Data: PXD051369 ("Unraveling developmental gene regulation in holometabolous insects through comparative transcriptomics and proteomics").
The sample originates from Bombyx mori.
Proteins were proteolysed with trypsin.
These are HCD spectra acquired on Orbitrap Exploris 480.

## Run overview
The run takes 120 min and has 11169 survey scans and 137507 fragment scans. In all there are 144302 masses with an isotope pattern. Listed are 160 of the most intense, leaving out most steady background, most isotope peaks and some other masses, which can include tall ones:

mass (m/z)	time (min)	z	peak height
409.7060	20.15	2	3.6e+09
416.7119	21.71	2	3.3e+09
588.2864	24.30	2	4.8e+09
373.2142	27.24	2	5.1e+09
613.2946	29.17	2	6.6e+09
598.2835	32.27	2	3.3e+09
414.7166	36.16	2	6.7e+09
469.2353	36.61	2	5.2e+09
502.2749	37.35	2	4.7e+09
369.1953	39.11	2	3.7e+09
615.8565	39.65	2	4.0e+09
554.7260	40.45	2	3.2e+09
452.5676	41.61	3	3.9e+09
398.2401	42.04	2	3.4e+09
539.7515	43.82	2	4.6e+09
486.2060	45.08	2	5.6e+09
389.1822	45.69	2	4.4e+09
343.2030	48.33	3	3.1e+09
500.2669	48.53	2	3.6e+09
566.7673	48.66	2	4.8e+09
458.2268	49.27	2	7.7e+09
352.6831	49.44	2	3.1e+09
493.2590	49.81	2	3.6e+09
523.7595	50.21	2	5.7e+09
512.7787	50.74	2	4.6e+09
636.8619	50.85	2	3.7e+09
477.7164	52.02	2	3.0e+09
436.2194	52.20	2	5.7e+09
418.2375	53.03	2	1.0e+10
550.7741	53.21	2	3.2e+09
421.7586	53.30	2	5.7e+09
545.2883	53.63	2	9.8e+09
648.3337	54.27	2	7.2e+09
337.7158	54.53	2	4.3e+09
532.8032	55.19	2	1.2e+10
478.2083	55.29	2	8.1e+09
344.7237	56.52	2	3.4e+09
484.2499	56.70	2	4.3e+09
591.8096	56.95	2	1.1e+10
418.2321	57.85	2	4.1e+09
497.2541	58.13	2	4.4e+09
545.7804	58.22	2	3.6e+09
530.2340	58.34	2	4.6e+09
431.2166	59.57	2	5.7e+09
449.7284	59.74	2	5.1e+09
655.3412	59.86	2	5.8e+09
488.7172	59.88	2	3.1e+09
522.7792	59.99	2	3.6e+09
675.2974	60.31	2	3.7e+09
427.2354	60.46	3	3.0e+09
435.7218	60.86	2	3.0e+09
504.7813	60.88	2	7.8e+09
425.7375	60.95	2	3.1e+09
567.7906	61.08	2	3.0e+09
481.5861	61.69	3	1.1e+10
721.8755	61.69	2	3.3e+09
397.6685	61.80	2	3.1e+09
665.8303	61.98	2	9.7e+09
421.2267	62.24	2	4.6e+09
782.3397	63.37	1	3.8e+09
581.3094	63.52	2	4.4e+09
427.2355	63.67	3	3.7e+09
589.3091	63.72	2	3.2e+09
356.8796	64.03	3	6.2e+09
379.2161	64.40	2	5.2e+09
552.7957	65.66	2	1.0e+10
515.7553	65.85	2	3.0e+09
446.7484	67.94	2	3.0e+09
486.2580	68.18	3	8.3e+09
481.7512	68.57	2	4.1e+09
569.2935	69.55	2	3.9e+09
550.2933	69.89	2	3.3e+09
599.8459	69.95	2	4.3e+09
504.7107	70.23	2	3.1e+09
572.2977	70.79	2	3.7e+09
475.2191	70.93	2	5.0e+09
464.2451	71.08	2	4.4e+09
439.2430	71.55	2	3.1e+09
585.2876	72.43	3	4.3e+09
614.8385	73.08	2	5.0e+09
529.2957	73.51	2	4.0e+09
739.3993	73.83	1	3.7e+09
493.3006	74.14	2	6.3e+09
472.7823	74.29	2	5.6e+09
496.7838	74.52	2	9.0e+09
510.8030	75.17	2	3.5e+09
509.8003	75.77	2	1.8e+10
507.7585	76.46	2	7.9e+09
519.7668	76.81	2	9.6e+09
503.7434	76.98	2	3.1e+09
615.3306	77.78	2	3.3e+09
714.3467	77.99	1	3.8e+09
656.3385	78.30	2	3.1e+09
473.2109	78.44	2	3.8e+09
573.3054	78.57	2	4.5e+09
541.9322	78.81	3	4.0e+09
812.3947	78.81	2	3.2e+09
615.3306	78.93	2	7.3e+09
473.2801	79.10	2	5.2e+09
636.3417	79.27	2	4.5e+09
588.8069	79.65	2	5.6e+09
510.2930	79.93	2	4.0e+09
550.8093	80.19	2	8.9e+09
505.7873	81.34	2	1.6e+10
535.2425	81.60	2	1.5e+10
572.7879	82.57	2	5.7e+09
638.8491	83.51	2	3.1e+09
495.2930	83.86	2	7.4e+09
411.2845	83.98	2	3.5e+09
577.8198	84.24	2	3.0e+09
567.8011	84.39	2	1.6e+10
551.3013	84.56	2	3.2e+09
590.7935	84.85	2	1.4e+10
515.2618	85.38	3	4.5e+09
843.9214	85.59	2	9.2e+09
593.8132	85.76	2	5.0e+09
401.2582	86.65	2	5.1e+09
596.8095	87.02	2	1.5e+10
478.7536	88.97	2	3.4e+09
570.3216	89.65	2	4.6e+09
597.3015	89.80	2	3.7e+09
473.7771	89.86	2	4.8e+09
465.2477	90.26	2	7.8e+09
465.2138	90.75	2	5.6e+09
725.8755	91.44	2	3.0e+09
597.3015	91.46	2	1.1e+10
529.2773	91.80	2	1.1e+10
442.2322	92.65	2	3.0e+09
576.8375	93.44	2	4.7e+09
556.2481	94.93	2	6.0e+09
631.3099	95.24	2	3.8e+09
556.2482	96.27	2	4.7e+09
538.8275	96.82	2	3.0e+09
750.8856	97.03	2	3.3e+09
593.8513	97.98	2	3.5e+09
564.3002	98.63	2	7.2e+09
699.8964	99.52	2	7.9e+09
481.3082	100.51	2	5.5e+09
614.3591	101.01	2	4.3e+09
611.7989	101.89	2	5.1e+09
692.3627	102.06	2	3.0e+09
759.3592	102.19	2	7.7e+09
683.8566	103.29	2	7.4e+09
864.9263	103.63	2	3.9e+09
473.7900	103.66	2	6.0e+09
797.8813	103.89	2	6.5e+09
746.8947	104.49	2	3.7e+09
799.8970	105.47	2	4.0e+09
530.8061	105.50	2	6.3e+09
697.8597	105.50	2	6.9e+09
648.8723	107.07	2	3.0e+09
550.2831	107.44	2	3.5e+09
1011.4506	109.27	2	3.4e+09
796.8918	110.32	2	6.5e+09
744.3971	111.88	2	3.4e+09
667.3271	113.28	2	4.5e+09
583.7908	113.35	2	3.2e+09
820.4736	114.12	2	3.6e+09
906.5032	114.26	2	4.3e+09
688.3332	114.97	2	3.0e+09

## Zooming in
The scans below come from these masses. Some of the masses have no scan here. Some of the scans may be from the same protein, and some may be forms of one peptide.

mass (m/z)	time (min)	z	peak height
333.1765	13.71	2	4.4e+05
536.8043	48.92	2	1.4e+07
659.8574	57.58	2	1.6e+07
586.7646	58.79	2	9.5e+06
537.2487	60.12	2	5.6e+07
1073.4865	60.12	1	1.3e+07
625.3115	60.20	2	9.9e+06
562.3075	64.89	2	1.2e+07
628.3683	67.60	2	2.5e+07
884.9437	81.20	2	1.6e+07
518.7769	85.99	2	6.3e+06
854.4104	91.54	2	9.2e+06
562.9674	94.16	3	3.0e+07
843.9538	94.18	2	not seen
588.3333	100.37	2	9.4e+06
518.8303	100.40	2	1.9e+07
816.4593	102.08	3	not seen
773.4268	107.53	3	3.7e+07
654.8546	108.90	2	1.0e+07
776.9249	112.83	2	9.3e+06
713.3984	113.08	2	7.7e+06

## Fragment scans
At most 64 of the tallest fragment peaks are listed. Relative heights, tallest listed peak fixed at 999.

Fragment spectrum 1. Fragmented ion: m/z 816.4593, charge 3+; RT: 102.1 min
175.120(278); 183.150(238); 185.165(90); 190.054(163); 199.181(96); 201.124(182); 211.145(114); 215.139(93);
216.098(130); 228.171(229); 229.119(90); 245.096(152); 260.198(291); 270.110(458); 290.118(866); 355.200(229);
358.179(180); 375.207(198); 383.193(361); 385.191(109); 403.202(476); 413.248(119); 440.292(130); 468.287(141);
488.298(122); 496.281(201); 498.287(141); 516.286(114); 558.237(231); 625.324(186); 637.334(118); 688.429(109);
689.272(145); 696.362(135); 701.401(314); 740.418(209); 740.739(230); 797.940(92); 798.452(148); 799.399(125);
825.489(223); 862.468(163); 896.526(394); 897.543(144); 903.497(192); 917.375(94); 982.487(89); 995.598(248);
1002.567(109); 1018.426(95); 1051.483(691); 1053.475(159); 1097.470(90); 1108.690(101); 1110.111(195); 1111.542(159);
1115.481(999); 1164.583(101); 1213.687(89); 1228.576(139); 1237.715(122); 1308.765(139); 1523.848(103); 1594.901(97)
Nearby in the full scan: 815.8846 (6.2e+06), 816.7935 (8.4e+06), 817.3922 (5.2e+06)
Peak identities: 260.198 [y(2)], 688.429 [y(6)], 825.489 [y(7)], 413.248 [y(7) 2+], 896.526 [y(8)], 995.598 [y(9)], 1108.690 [y(10)], 1237.715 [y(11)], 1308.765 [y(12)], 1523.848 [y(14)], 1594.901 [y(15)], 797.940 [y(15) 2+], 862.468 [y(16) 2+], 1110.111 [y(21) 2+], 228.171 [b(2)], 211.145 [b(2)-NH3], 270.110 [internal PGD], 383.193 [internal PGDL], 496.281 [internal PGDLL], 625.324 [internal PGDLLE]
Ranking: {"KVPGDLLEASQAEIVAHESLVLK as its M+1 isotope": "99%"}
From: alpha-glucosidase (BmMal2, D8KY55)

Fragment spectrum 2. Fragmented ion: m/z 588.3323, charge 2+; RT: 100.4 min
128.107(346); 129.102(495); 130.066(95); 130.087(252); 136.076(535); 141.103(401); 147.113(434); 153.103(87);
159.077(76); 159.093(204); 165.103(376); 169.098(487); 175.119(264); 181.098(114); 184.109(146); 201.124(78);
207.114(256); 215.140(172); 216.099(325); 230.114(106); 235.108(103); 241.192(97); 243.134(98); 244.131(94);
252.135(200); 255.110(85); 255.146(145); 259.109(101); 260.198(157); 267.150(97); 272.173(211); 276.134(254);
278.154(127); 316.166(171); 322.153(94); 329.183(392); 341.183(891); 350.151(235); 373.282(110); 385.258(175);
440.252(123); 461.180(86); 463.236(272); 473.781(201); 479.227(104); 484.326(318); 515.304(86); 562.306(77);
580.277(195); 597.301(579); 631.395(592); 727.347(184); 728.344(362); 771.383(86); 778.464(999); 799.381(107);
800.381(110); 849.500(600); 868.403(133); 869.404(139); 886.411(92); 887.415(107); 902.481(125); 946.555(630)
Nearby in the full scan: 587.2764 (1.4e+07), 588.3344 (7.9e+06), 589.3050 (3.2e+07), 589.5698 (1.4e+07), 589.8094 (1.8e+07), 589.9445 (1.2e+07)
Peak identities: 175.119 [y(1)], 272.173 [y(2)], 385.258 [y(3)], 484.326 [y(4)], 631.395 [y(5)], 778.464 [y(6)], 849.500 [y(7)], 946.555 [y(8)], 473.781 [y(8) 2+], 230.114 [b(3)], 255.146 [y(2)-NH3], 515.304 [y(9)-H2O 2+], 316.166 [internal PAF], 463.236 [internal PAFF], 562.306 [internal PAFFV]
Ranking: {"AGTPAFFVLPR": "99%"}
From: Cns1/TTC4 wheel domain-containing protein (A0A8R2AKI1)

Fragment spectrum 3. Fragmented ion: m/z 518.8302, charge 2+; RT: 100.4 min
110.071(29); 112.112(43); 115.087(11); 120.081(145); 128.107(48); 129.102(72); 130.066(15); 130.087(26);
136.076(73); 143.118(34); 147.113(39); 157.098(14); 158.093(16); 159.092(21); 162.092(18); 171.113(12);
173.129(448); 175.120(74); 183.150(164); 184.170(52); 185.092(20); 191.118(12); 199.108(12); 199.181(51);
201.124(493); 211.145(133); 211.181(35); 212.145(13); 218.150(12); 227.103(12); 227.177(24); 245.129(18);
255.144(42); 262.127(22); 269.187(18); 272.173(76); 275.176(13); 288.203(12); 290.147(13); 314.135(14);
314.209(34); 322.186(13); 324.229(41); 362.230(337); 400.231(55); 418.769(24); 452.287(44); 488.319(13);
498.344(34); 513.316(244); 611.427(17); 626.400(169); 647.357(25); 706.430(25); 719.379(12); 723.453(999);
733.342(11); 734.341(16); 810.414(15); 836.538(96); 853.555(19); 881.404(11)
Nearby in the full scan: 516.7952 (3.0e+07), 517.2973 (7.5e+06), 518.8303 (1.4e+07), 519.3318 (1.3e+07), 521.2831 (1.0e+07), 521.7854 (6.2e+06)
Peak identities: 175.120 [y(1)], 272.173 [y(2)], 400.231 [y(3)], 513.316 [y(4)], 626.400 [y(5)], 723.453 [y(6)], 362.230 [y(6) 2+], 836.538 [y(7)], 418.769 [y(7) 2+], 201.124 [b(2)], 314.209 [b(3)], 158.093 [y(1)-NH3], 255.144 [y(2)-NH3], 706.430 [y(6)-NH3], 173.129 [a(2)], 183.150 [internal LP-CO], 199.181 [internal LL-CO], 211.145 [internal LP], 227.177 [internal LL], 324.229 [internal LLP], 452.287 [internal PLLQ]
Ranking: {"SLLPLLQPR": "99%"}
From: Extracellular sulfatase SULF-1 homolog (A0A8R2C584)

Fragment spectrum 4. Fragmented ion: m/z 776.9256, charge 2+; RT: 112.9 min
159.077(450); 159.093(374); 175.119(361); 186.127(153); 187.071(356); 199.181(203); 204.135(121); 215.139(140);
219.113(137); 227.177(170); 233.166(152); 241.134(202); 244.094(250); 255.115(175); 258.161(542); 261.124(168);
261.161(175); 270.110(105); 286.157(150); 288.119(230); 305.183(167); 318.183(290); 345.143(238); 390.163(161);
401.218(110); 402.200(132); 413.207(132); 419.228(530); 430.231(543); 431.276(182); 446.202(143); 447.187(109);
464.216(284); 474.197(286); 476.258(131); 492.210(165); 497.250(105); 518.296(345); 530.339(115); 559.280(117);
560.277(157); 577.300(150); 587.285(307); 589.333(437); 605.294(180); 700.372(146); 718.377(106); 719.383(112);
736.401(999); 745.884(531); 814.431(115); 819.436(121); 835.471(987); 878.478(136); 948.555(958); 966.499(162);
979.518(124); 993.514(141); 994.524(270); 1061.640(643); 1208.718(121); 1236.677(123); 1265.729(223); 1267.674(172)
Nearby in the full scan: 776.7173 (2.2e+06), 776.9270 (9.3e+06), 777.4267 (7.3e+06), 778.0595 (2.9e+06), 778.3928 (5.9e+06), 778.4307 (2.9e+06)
Peak identities: 305.183 [y(3)], 419.228 [y(4)], 518.296 [y(5)], 589.333 [y(6)], 736.401 [y(7)], 835.471 [y(8)], 948.555 [y(9)], 1061.640 [y(10)], 1208.718 [y(11)], 1265.729 [y(12)], 159.077 [b(2)], 288.119 [b(3)], 345.143 [b(4)], 492.210 [b(5)], 605.294 [b(6)], 718.377 [b(7)], 401.218 [y(4)-H2O], 402.200 [y(4)-NH3], 270.110 [b(3)-H2O], 474.197 [b(5)-H2O], 587.285 [b(6)-H2O], 700.372 [b(7)-H2O], 464.216 [a(5)], 577.300 [a(6)], 187.071 [internal GE], 199.181 [internal LL-CO], 219.113 [internal FA], 227.177 [internal LL], 233.166 [internal FL-CO], 244.094 [internal GEG], 261.161 [internal FL], 318.183 [internal GFL]
Ranking: {"TGEGFLLVFAVNSAK": "99%"}
From: Ras-like protein 1 (Bras1, Q5KT36)

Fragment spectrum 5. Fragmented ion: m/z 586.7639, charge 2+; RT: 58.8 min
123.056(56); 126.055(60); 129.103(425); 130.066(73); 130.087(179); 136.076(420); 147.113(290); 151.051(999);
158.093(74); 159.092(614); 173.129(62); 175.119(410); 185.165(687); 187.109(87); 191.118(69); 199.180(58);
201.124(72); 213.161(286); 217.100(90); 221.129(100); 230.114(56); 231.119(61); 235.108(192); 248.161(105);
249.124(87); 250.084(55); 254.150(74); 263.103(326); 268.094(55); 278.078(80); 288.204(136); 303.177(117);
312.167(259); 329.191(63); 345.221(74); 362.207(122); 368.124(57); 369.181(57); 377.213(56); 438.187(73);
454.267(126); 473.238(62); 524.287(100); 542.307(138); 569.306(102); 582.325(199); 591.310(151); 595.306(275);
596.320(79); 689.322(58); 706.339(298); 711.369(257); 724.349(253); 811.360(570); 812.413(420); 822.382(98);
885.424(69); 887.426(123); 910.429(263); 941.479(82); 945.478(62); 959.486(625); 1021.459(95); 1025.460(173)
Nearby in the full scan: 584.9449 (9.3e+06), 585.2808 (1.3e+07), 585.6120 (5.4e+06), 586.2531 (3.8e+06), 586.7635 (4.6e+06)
Peak identities: 175.119 [y(1)], 303.177 [y(2)], 811.360 [y(6)], 910.429 [y(7)], 1025.460 [y(8)], 263.103 [b(2)], 158.093 [y(1)-NH3], 235.108 [a(2)], 136.076 [imm(Y)]
Ranking: {"FDVSEYEQR": "80%"}
From: Extracellular sulfatase SULF-1 homolog (A0A8R2C584), if the peptide is right

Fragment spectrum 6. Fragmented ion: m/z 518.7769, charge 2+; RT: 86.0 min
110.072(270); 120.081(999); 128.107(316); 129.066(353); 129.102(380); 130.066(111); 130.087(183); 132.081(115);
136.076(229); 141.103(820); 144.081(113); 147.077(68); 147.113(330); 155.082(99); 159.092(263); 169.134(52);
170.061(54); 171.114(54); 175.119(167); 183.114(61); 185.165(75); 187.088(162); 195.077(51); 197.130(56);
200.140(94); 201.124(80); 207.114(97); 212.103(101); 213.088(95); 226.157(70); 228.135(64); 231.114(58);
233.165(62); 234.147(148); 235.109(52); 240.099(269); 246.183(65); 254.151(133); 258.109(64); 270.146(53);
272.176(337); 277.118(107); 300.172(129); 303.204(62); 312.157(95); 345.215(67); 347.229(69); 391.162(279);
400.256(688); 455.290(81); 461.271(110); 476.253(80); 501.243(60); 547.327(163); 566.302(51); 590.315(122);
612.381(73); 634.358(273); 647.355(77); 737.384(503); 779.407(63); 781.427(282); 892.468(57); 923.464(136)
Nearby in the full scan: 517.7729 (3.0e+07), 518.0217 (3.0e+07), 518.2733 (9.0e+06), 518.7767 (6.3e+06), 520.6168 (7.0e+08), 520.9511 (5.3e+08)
Peak identities: 147.113 [y(1)], 234.147 [y(2)], 347.229 [y(3)], 461.271 [y(4)], 590.315 [y(5)], 737.384 [y(6)], 923.464 [y(7)], 300.172 [b(2)], 129.102 [y(1)-H2O], 130.087 [y(1)-NH3], 272.176 [a(2)], 391.162 [internal FEN], 120.081 [imm(F)], 159.092 [imm(W)]
Ranking: {"LWFENISK": "99%"}
From: Strumpellin (A0A8R2R1L3)

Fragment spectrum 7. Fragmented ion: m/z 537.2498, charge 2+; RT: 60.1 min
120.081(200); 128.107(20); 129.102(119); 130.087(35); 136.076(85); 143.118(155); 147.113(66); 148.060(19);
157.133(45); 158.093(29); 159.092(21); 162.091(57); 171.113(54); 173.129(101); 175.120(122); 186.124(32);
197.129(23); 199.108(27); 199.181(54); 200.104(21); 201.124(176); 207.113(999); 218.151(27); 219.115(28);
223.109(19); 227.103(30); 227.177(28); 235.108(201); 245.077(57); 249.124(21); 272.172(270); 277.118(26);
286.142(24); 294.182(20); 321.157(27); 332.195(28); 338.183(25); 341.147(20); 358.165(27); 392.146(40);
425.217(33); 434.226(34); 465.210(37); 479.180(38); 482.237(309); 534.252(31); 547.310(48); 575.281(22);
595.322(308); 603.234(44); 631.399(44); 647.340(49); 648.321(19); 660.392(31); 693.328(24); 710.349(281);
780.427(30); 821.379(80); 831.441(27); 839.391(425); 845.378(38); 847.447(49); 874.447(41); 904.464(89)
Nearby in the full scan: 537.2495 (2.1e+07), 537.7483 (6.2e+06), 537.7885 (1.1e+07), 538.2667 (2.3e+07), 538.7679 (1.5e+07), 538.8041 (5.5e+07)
Peak identities: 175.120 [y(1)], 338.183 [y(2)], 425.217 [y(3)], 482.237 [y(4)], 595.322 [y(5)], 710.349 [y(6)], 839.391 [y(7)], 235.108 [b(2)], 479.180 [b(4)], 158.093 [y(1)-NH3], 321.157 [y(2)-NH3], 465.210 [y(4)-NH3], 693.328 [y(6)-NH3], 821.379 [y(7)-H2O], 207.113 [a(2)], 245.077 [internal ED], 249.124 [internal FE-CO], 277.118 [internal FE], 358.165 [internal EDI], 392.146 [internal FED], 120.081 [imm(F)], 136.076 [imm(Y)]
Ranking: {"SFEDIGSYR": "99%"}
From: Ras-like protein 1 (Bras1, Q5KT36)
Probably co-isolated: AVDEILTDAK [z=2] - 147.113 [y(1)], 171.113 [b(2)], 218.151 [y(2)], 286.142 [b(3)], 434.226 [y(4)], 547.310 [y(5)], 660.392 [y(6)], 904.464 [y(8)]

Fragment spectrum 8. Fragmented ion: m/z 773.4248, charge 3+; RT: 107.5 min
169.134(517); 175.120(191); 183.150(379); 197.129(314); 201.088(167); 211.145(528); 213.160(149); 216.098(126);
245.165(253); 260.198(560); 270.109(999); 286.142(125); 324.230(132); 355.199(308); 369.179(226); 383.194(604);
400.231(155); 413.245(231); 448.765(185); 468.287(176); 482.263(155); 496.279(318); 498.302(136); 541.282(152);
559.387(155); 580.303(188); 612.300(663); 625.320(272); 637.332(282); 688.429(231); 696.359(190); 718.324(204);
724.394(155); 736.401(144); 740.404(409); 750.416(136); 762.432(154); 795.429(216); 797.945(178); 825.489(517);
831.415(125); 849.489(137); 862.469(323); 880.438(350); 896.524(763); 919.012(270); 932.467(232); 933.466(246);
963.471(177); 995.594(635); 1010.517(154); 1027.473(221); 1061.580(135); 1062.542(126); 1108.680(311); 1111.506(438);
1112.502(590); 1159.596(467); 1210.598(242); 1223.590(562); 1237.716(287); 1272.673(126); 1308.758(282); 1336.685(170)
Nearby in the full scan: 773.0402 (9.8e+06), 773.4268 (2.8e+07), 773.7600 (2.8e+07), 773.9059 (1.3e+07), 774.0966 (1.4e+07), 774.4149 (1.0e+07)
Peak identities: 260.198 [y(2)], 559.387 [y(5)], 688.429 [y(6)], 825.489 [y(7)], 413.245 [y(7) 2+], 896.524 [y(8)], 448.765 [y(8) 2+], 995.594 [y(9)], 498.302 [y(9) 2+], 1108.680 [y(10)], 1237.716 [y(11)], 1308.758 [y(12)], 762.432 [y(14) 2+], 797.945 [y(15) 2+], 862.469 [y(16) 2+], 919.012 [y(17) 2+], 1061.580 [y(20) 2+], 740.404 [y(21) 3+], 197.129 [b(2)], 369.179 [b(4)], 482.263 [b(5)], 724.394 [b(7)], 795.429 [b(8)], 1010.517 [b(10)], 1210.598 [b(12)], 880.438 [b(17) 2+], 169.134 [a(2)], 201.088 [internal EA], 213.160 [internal IV], 216.098 [internal SQ], 270.109 [internal PGD], 286.142 [internal GDL], 383.194 [internal PGDL], 496.279 [internal PGDLL], 625.320 [internal PGDLLE]
Ranking: {"VPGDLLEASQAEIVAHESLVLK": "99%"}
From: alpha-glucosidase (BmMal2, D8KY55)

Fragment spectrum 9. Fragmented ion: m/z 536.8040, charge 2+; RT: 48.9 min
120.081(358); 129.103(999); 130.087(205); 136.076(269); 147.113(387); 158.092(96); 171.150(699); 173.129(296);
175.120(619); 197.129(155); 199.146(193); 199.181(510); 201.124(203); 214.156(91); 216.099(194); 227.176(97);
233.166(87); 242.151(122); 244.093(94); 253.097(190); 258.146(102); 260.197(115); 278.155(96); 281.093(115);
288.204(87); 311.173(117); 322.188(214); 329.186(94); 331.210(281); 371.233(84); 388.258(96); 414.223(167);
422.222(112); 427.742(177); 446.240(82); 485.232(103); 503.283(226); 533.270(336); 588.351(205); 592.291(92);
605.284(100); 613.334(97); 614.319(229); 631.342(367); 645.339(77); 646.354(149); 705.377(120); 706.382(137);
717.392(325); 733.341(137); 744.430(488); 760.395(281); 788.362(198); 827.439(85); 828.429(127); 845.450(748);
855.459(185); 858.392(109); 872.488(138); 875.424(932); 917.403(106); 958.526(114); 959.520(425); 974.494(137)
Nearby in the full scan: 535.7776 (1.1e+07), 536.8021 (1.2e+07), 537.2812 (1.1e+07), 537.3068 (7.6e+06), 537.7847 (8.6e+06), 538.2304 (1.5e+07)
Peak identities: 147.113 [y(1)], 260.197 [y(2)], 388.258 [y(3)], 503.283 [y(4)], 631.342 [y(5)], 744.430 [y(6)], 872.488 [y(7)], 959.520 [y(8)], 201.124 [b(2)], 329.186 [b(3)], 129.103 [y(1)-H2O], 130.087 [y(1)-NH3], 371.233 [y(3)-NH3], 613.334 [y(5)-H2O], 614.319 [y(5)-NH3], 855.459 [y(7)-NH3], 427.742 [y(7)-H2O 2+], 311.173 [b(3)-H2O], 173.129 [a(2)]
Ranking: {"LSQIQDQLK": "99%"}
From: Alpha-taxilin (A0A8R2QU18)
Probably co-isolated: VVDNLSDVGR [z=2] - 175.120 [y(1)], 199.146 [b(2)], 331.210 [y(3)], 446.240 [y(4)], 533.270 [y(5)], 646.354 [y(6)], 760.395 [y(7)], 875.424 [y(8)], 974.494 [y(9)]

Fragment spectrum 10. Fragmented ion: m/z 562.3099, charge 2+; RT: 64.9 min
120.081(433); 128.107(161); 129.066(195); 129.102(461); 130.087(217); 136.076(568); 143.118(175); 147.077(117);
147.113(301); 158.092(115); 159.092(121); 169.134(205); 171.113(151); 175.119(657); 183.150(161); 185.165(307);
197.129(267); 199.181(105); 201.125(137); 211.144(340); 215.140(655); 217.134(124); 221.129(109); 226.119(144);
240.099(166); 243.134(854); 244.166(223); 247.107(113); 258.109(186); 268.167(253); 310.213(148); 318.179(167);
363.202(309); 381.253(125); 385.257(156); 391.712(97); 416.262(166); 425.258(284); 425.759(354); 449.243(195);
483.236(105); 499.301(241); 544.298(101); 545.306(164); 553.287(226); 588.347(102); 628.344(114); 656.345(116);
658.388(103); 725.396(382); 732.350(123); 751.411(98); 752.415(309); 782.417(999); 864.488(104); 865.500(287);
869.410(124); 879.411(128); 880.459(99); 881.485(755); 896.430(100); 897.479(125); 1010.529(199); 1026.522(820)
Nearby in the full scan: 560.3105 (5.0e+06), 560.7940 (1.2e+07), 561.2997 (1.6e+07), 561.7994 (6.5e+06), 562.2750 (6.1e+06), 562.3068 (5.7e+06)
Peak identities: 175.119 [y(1)], 385.257 [y(3)], 499.301 [y(4)], 628.344 [y(5)], 725.396 [y(6)], 363.202 [y(6) 2+], 782.417 [y(7)], 391.712 [y(7) 2+], 881.485 [y(8)], 1010.529 [y(9)], 243.134 [b(2)], 158.092 [y(1)-NH3], 215.140 [a(2)]
Ranking: {"IEVGPENPLR": "99%"}
From: Echinoid (A0A8R2HR50)

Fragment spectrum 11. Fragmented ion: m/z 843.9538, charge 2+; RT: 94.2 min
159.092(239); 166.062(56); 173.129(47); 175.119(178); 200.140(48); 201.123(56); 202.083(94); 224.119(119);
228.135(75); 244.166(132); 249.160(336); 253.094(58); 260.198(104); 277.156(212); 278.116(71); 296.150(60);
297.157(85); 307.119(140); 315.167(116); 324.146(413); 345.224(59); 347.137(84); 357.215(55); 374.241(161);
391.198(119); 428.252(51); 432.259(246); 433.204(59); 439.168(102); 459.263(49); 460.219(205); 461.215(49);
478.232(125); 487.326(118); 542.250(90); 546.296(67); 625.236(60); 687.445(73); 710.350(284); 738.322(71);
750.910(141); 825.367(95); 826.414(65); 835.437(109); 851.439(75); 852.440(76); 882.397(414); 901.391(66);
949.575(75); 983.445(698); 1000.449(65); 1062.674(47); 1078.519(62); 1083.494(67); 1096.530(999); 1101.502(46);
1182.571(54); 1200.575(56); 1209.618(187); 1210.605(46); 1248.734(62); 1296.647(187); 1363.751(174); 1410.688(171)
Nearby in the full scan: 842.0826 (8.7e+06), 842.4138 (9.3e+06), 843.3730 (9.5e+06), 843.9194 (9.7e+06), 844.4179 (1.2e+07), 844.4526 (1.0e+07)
Peak identities: 260.198 [y(2)], 374.241 [y(3)], 487.326 [y(4)], 687.445 [y(6)], 949.575 [y(8)], 1248.734 [y(11)], 1363.751 [y(12)], 750.910 [y(13) 2+], 324.146 [b(2)], 439.168 [b(3)], 625.236 [b(5)], 738.322 [b(6)], 901.391 [b(7)], 1000.449 [b(8)], 1101.502 [b(9)], 1200.575 [b(10)], 357.215 [y(3)-NH3], 1083.494 [b(9)-H2O], 542.250 [b(9)-H2O 2+], 1182.571 [b(10)-H2O], 1410.688 [b(12)-NH3], 296.150 [a(2)], 835.437 [parent-NH3 2+], 428.252 [internal TVIN], 159.092 [imm(W)]
Ranking: {"WHDGEIYVTVINLK": "90%"}
From: alpha-glucosidase (BmMal2, D8KY55)
Probably co-isolated: LYNSILTGDYDSAVR [z=2] - 175.119 [y(1)], 277.156 [b(2)], 345.224 [y(3)], 391.198 [b(3)], 432.259 [y(4)], 478.232 [b(4)], 710.350 [y(6)], 882.397 [y(8)], 983.445 [y(9)], 1096.530 [y(10)], 1209.618 [y(11)], 1296.647 [y(12)]

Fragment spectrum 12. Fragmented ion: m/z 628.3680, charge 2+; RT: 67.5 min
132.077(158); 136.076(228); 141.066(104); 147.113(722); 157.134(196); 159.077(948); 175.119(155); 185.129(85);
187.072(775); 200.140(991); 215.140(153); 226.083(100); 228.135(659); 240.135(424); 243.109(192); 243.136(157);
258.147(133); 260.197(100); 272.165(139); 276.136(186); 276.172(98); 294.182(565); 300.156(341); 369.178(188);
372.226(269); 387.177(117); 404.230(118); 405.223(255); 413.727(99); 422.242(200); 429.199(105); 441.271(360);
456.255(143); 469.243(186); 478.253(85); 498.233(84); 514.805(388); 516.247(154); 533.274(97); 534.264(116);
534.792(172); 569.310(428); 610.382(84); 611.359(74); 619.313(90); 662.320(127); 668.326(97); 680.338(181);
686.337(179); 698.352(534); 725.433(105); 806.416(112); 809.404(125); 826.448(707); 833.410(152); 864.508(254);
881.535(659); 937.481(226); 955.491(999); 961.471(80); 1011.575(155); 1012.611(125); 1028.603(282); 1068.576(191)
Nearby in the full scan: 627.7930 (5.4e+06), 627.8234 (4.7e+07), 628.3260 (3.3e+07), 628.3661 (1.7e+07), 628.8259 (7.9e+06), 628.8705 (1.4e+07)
Peak identities: -
Ranking: none found

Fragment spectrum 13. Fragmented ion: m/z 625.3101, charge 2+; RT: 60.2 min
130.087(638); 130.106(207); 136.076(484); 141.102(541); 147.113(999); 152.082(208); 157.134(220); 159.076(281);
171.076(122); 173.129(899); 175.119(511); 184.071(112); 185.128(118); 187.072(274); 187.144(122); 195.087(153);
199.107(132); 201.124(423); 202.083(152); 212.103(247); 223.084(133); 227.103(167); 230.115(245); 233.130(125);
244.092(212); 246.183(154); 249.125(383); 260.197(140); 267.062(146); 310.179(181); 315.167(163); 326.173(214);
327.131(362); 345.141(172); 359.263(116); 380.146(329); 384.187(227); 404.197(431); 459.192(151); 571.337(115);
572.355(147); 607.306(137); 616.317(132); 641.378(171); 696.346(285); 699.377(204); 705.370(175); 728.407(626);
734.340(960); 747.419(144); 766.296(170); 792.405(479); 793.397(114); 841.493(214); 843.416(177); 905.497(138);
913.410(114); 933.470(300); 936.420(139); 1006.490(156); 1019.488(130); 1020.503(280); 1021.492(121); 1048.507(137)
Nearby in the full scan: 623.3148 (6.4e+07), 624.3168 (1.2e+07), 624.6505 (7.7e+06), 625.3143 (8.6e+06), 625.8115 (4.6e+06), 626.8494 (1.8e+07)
Peak identities: 175.119 [y(1)], 705.370 [y(6)], 792.405 [y(7)], 905.497 [y(8)], 187.072 [b(2)], 244.092 [b(3)], 345.141 [b(4)], 404.197 [y(3)-NH3], 641.378 [y(6)-CH4SO], 728.407 [y(7)-CH4SO], 841.493 [y(8)-CH4SO], 327.131 [b(4)-H2O], 159.076 [a(2)], 616.317 [parent-H2O 2+]
Ranking: {"DAGTISGLNVM[+15.9949]R": "25%", "SLNSIPTMEEK as its M+1 isotope": "25%"}
Different peptides fit this precursor.
From: Delta-aminolevulinic acid dehydratase (692373, A0A8R2G9E3), if the peptide is right

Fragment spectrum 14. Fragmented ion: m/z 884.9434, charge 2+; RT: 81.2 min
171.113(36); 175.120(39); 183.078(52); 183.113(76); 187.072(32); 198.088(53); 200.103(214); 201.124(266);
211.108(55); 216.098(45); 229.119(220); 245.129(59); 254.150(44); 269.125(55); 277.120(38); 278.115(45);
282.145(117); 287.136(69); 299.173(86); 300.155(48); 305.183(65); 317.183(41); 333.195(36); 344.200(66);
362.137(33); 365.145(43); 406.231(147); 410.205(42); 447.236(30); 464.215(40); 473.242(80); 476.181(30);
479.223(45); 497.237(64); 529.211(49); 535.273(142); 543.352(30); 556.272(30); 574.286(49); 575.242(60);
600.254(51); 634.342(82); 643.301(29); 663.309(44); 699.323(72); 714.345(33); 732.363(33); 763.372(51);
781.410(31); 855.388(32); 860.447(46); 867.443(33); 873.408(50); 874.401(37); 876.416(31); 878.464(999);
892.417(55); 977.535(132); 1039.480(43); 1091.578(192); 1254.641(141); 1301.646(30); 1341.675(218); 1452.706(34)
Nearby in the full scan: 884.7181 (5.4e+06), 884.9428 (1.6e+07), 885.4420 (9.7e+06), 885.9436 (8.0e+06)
Peak identities: 305.183 [y(3)], 406.231 [y(4)], 535.273 [y(5)], 634.342 [y(6)], 781.410 [y(7)], 878.464 [y(8)], 977.535 [y(9)], 1091.578 [y(10)], 1254.641 [y(11)], 1341.675 [y(12)], 229.119 [b(2)], 300.155 [b(3)], 860.447 [y(8)-H2O], 1452.706 [y(13)-NH3], 211.108 [b(2)-H2O], 282.145 [b(3)-H2O], 410.205 [b(4)-H2O], 497.237 [b(5)-H2O], 873.408 [b(8)-H2O], 874.401 [b(8)-NH3], 201.124 [a(2)], 171.113 [internal VA], 198.088 [internal QS-H2O], 200.103 [internal AQ], 216.098 [internal QS], 245.129 [internal PF], 269.125 [internal AQS-H2O], 278.115 [internal YN], 287.136 [internal AQS], 299.173 [internal VAQ], 344.200 [internal VPF], 365.145 [internal SYN], 464.215 [internal SYNV], 473.242 [internal PFVE], 574.286 [internal PFVET]
Ranking: {"EVAQSYNVPFVETSAK": "99%"}
From: Ras-like protein 1 (Bras1, Q5KT36)

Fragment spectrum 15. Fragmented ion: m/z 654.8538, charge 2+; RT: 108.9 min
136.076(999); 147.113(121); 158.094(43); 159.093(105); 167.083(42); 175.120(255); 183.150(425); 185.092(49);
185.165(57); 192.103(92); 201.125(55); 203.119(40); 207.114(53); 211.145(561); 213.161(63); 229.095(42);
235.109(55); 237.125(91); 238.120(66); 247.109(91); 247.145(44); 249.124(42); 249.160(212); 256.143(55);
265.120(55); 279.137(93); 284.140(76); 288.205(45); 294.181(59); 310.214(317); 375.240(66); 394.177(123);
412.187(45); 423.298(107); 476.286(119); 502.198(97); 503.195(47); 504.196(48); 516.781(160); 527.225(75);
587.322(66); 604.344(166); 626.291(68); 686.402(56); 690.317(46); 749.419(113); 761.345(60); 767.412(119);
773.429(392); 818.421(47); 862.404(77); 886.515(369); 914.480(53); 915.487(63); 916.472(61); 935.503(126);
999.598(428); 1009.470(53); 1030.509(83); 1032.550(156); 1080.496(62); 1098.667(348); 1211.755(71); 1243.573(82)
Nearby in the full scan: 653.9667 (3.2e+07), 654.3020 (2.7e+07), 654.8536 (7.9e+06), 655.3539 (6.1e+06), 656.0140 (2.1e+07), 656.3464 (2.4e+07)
Peak identities: 147.113 [y(1)], 294.181 [y(2)], 749.419 [y(6)], 935.503 [y(7)], 1032.550 [y(8)], 516.781 [y(8) 2+], 249.160 [a(2)], 527.225 [internal PWNE], 626.291 [internal PWNEV], 136.076 [imm(Y)], 159.093 [imm(W)]
Ranking: {"YLPWNEVLFK": "99%"}
From: FAD dependent oxidoreductase domain-containing protein (A0A8R2QSE1)
Probably co-isolated: YTFMPSAMDFYQTSLR [z=3] - 175.120 [y(1)], 265.120 [b(2)], 288.205 [y(2)], 412.187 [b(3)], 476.286 [y(4)], 604.344 [y(5)], 914.480 [y(7)]

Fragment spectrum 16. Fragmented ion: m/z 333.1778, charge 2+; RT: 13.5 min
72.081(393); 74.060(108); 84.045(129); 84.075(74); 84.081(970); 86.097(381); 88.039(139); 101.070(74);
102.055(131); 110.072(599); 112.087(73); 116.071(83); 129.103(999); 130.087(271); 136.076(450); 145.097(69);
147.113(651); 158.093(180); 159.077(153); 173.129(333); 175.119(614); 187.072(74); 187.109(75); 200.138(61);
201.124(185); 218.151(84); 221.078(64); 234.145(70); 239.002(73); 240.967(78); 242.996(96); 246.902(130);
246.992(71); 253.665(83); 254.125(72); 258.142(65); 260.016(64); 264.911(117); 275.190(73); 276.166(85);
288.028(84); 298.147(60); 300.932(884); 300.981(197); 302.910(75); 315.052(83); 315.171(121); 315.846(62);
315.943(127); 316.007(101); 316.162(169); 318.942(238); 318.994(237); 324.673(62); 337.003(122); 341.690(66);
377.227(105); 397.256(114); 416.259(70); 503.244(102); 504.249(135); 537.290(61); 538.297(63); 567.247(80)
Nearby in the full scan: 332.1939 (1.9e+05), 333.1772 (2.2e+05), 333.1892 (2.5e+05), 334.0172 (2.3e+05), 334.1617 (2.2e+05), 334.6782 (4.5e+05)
Peak identities: -
Ranking: unassigned

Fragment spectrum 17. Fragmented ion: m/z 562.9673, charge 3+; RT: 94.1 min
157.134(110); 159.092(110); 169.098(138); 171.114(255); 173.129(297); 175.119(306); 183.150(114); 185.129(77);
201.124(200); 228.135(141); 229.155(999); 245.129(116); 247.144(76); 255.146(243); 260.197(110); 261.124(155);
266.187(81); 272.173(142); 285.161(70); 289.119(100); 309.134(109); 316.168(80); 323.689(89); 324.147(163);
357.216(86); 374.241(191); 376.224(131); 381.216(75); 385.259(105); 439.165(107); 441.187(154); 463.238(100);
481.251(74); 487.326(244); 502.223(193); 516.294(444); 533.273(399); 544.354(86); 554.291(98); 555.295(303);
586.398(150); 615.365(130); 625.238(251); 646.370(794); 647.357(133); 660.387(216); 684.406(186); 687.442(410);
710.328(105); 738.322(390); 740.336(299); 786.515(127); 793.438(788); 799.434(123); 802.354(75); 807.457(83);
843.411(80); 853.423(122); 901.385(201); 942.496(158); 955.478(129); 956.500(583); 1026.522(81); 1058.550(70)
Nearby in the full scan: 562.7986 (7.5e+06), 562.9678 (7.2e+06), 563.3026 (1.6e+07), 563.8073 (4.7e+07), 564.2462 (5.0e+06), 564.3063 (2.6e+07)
Same neutral mass as scan 11, in a different charge state and at about the same time. The peaks in common include scan 11's b(2), b(5), b(6), b(7), y(2), y(3), y(4) and y(6).
Peak identities: 260.197 [y(2)], 374.241 [y(3)], 487.326 [y(4)], 586.398 [y(5)], 687.442 [y(6)], 786.515 [y(7)], 324.147 [b(2)], 625.238 [b(5)], 738.322 [b(6)], 901.385 [b(7)], 357.216 [y(3)-NH3], 710.328 [a(6)], 159.092 [imm(W)]
Ranking: {"WHDGEIYVTVINLK": "99%"}
From: alpha-glucosidase (BmMal2, D8KY55)

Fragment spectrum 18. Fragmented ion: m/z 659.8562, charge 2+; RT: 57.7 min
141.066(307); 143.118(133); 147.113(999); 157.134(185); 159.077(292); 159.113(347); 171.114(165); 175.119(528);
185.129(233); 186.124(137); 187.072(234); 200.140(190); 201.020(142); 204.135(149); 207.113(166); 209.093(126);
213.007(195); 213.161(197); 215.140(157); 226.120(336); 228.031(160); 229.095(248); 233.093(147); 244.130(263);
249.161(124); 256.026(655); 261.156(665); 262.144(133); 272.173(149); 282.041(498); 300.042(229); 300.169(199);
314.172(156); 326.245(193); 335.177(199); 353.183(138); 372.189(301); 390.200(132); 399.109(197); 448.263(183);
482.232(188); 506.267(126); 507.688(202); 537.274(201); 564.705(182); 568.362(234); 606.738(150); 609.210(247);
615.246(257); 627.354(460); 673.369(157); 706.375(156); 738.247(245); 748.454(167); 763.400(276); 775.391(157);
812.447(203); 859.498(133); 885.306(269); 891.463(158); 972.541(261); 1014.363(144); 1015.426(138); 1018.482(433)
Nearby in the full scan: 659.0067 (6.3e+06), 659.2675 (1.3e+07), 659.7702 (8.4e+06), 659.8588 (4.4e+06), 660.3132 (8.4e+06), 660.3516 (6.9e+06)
Peak identities: 175.119 [y(1)], 706.375 [y(6)], 763.400 [y(7)], 891.463 [y(8)], 185.129 [b(2)], 314.172 [b(3)], 157.134 [a(2)]
Ranking: {"IAELQGTETSLR as its M+1 isotope": "80%"}
From: Alpha-taxilin (A0A8R2QU18), if the peptide is right

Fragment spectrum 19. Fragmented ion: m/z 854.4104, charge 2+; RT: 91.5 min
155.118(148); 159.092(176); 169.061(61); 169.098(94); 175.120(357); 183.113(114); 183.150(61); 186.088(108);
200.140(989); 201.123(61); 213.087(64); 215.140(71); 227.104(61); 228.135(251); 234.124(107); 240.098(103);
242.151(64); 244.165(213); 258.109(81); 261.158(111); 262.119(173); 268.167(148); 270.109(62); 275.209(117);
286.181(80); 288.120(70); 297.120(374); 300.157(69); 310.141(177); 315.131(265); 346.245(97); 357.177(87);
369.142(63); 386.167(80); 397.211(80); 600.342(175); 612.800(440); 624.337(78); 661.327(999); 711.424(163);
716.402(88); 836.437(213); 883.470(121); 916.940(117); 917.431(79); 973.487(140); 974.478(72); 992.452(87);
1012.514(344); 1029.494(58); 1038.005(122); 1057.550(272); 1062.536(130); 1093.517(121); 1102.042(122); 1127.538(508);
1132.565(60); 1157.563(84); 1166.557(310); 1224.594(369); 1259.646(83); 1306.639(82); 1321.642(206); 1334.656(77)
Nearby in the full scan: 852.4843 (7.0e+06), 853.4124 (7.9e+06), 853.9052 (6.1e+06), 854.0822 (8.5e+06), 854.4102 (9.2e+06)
Peak identities: 261.158 [y(2)], 716.402 [y(6)], 288.120 [b(3)], 169.061 [b(2)-H2O], 270.109 [b(3)-H2O]
Ranking: {"EGTLN[+0.9840]DDFVLDNINK": "15%", "GQTTRATEAVSAAEC[+57.0215]R": "10%", "EGTLNDDFVLDNINK as its M+1 isotope": "10%"}
From: Strumpellin (A0A8R2R1L3), if the peptide is right

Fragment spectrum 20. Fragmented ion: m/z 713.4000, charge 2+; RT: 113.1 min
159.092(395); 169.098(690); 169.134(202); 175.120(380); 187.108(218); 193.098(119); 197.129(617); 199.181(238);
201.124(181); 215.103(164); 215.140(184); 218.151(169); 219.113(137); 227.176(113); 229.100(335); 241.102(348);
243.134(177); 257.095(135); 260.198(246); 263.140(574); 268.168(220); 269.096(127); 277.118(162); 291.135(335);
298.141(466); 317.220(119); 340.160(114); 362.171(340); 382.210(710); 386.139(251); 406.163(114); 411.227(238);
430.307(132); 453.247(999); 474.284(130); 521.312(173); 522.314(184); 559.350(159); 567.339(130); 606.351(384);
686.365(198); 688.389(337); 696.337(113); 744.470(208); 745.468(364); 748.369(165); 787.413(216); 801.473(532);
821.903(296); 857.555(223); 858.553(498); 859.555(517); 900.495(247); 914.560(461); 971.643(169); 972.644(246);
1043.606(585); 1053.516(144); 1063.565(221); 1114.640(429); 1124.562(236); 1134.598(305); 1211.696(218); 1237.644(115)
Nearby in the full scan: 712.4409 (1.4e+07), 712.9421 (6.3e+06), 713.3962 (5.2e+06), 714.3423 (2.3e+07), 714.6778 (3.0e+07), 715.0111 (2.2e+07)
Peak identities: 260.198 [y(2)], 430.307 [y(4)], 559.350 [y(5)], 688.389 [y(6)], 801.473 [y(7)], 914.560 [y(8)], 1043.606 [y(9)], 1114.640 [y(10)], 1211.696 [y(11)], 606.351 [y(11) 2+], 215.103 [b(2)], 1053.516 [b(10)], 187.108 [a(2)], 298.141 [internal PAE], 411.227 [internal PAEL]
Ranking: {"VDPAELLEEGLLK": "99%"}
From: Strumpellin (A0A8R2R1L3)

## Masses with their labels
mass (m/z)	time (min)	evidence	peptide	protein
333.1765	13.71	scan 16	unknown	-
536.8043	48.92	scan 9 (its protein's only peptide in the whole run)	LSQIQDQLK	Alpha-taxilin (A0A8R2QU18) (rests on one peptide)
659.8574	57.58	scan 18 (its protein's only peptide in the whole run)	IAELQGTETSLR as its M+1 isotope (uncertain)	Alpha-taxilin (A0A8R2QU18), if the peptide is right (rests on one peptide)
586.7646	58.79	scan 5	FDVSEYEQR (uncertain)	Extracellular sulfatase SULF-1 homolog (A0A8R2C584), if the peptide is right
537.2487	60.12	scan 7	SFEDIGSYR	Bras1
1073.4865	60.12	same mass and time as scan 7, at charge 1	SFEDIGSYR	Bras1
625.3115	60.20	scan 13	DAGTISGLNVM[+15.9949]R (only a guess)	Delta-aminolevulinic acid dehydratase (A0A8R2G9E3), if the peptide is right
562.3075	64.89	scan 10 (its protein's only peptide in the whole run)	IEVGPENPLR	Echinoid (A0A8R2HR50) (rests on one peptide)
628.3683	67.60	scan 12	unknown	-
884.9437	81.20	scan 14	EVAQSYNVPFVETSAK	Bras1
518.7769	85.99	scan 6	LWFENISK	Strumpellin (A0A8R2R1L3)
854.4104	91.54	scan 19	EGTLN[+0.9840]DDFVLDNINK (only a guess)	Strumpellin (A0A8R2R1L3), if the peptide is right
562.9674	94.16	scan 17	WHDGEIYVTVINLK	BmMal2
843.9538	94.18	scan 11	WHDGEIYVTVINLK	BmMal2
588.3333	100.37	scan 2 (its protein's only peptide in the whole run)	AGTPAFFVLPR	Cns1/TTC4 wheel domain-containing protein (A0A8R2AKI1) (rests on one peptide)
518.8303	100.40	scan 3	SLLPLLQPR	Extracellular sulfatase SULF-1 homolog (A0A8R2C584)
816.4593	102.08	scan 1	KVPGDLLEASQAEIVAHESLVLK as its M+1 isotope	BmMal2
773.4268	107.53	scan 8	VPGDLLEASQAEIVAHESLVLK	BmMal2
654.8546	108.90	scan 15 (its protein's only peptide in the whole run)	YLPWNEVLFK	FAD dependent oxidoreductase domain-containing protein (A0A8R2QSE1) (rests on one peptide)
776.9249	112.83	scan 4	TGEGFLLVFAVNSAK	Bras1
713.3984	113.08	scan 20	VDPAELLEEGLLK	Strumpellin (A0A8R2R1L3)

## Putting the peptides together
- Scans 1, 8, 11 and 17: 3 peptides of alpha-glucosidase (BmMal2, D8KY55). These scans cover residues 513-526 and 555-577 of its 583 residues.
- Scans 4, 7 and 14: 3 peptides of Ras-like protein 1 (Bras1, Q5KT36). These scans cover residues 74-97 and 132-147 of its 192 residues.
- Scans 6 and 20: 2 peptides of Strumpellin (A0A8R2R1L3). These scans cover residues 471-478 and 697-709 of its 1118 residues. Scan 19 may belong here too.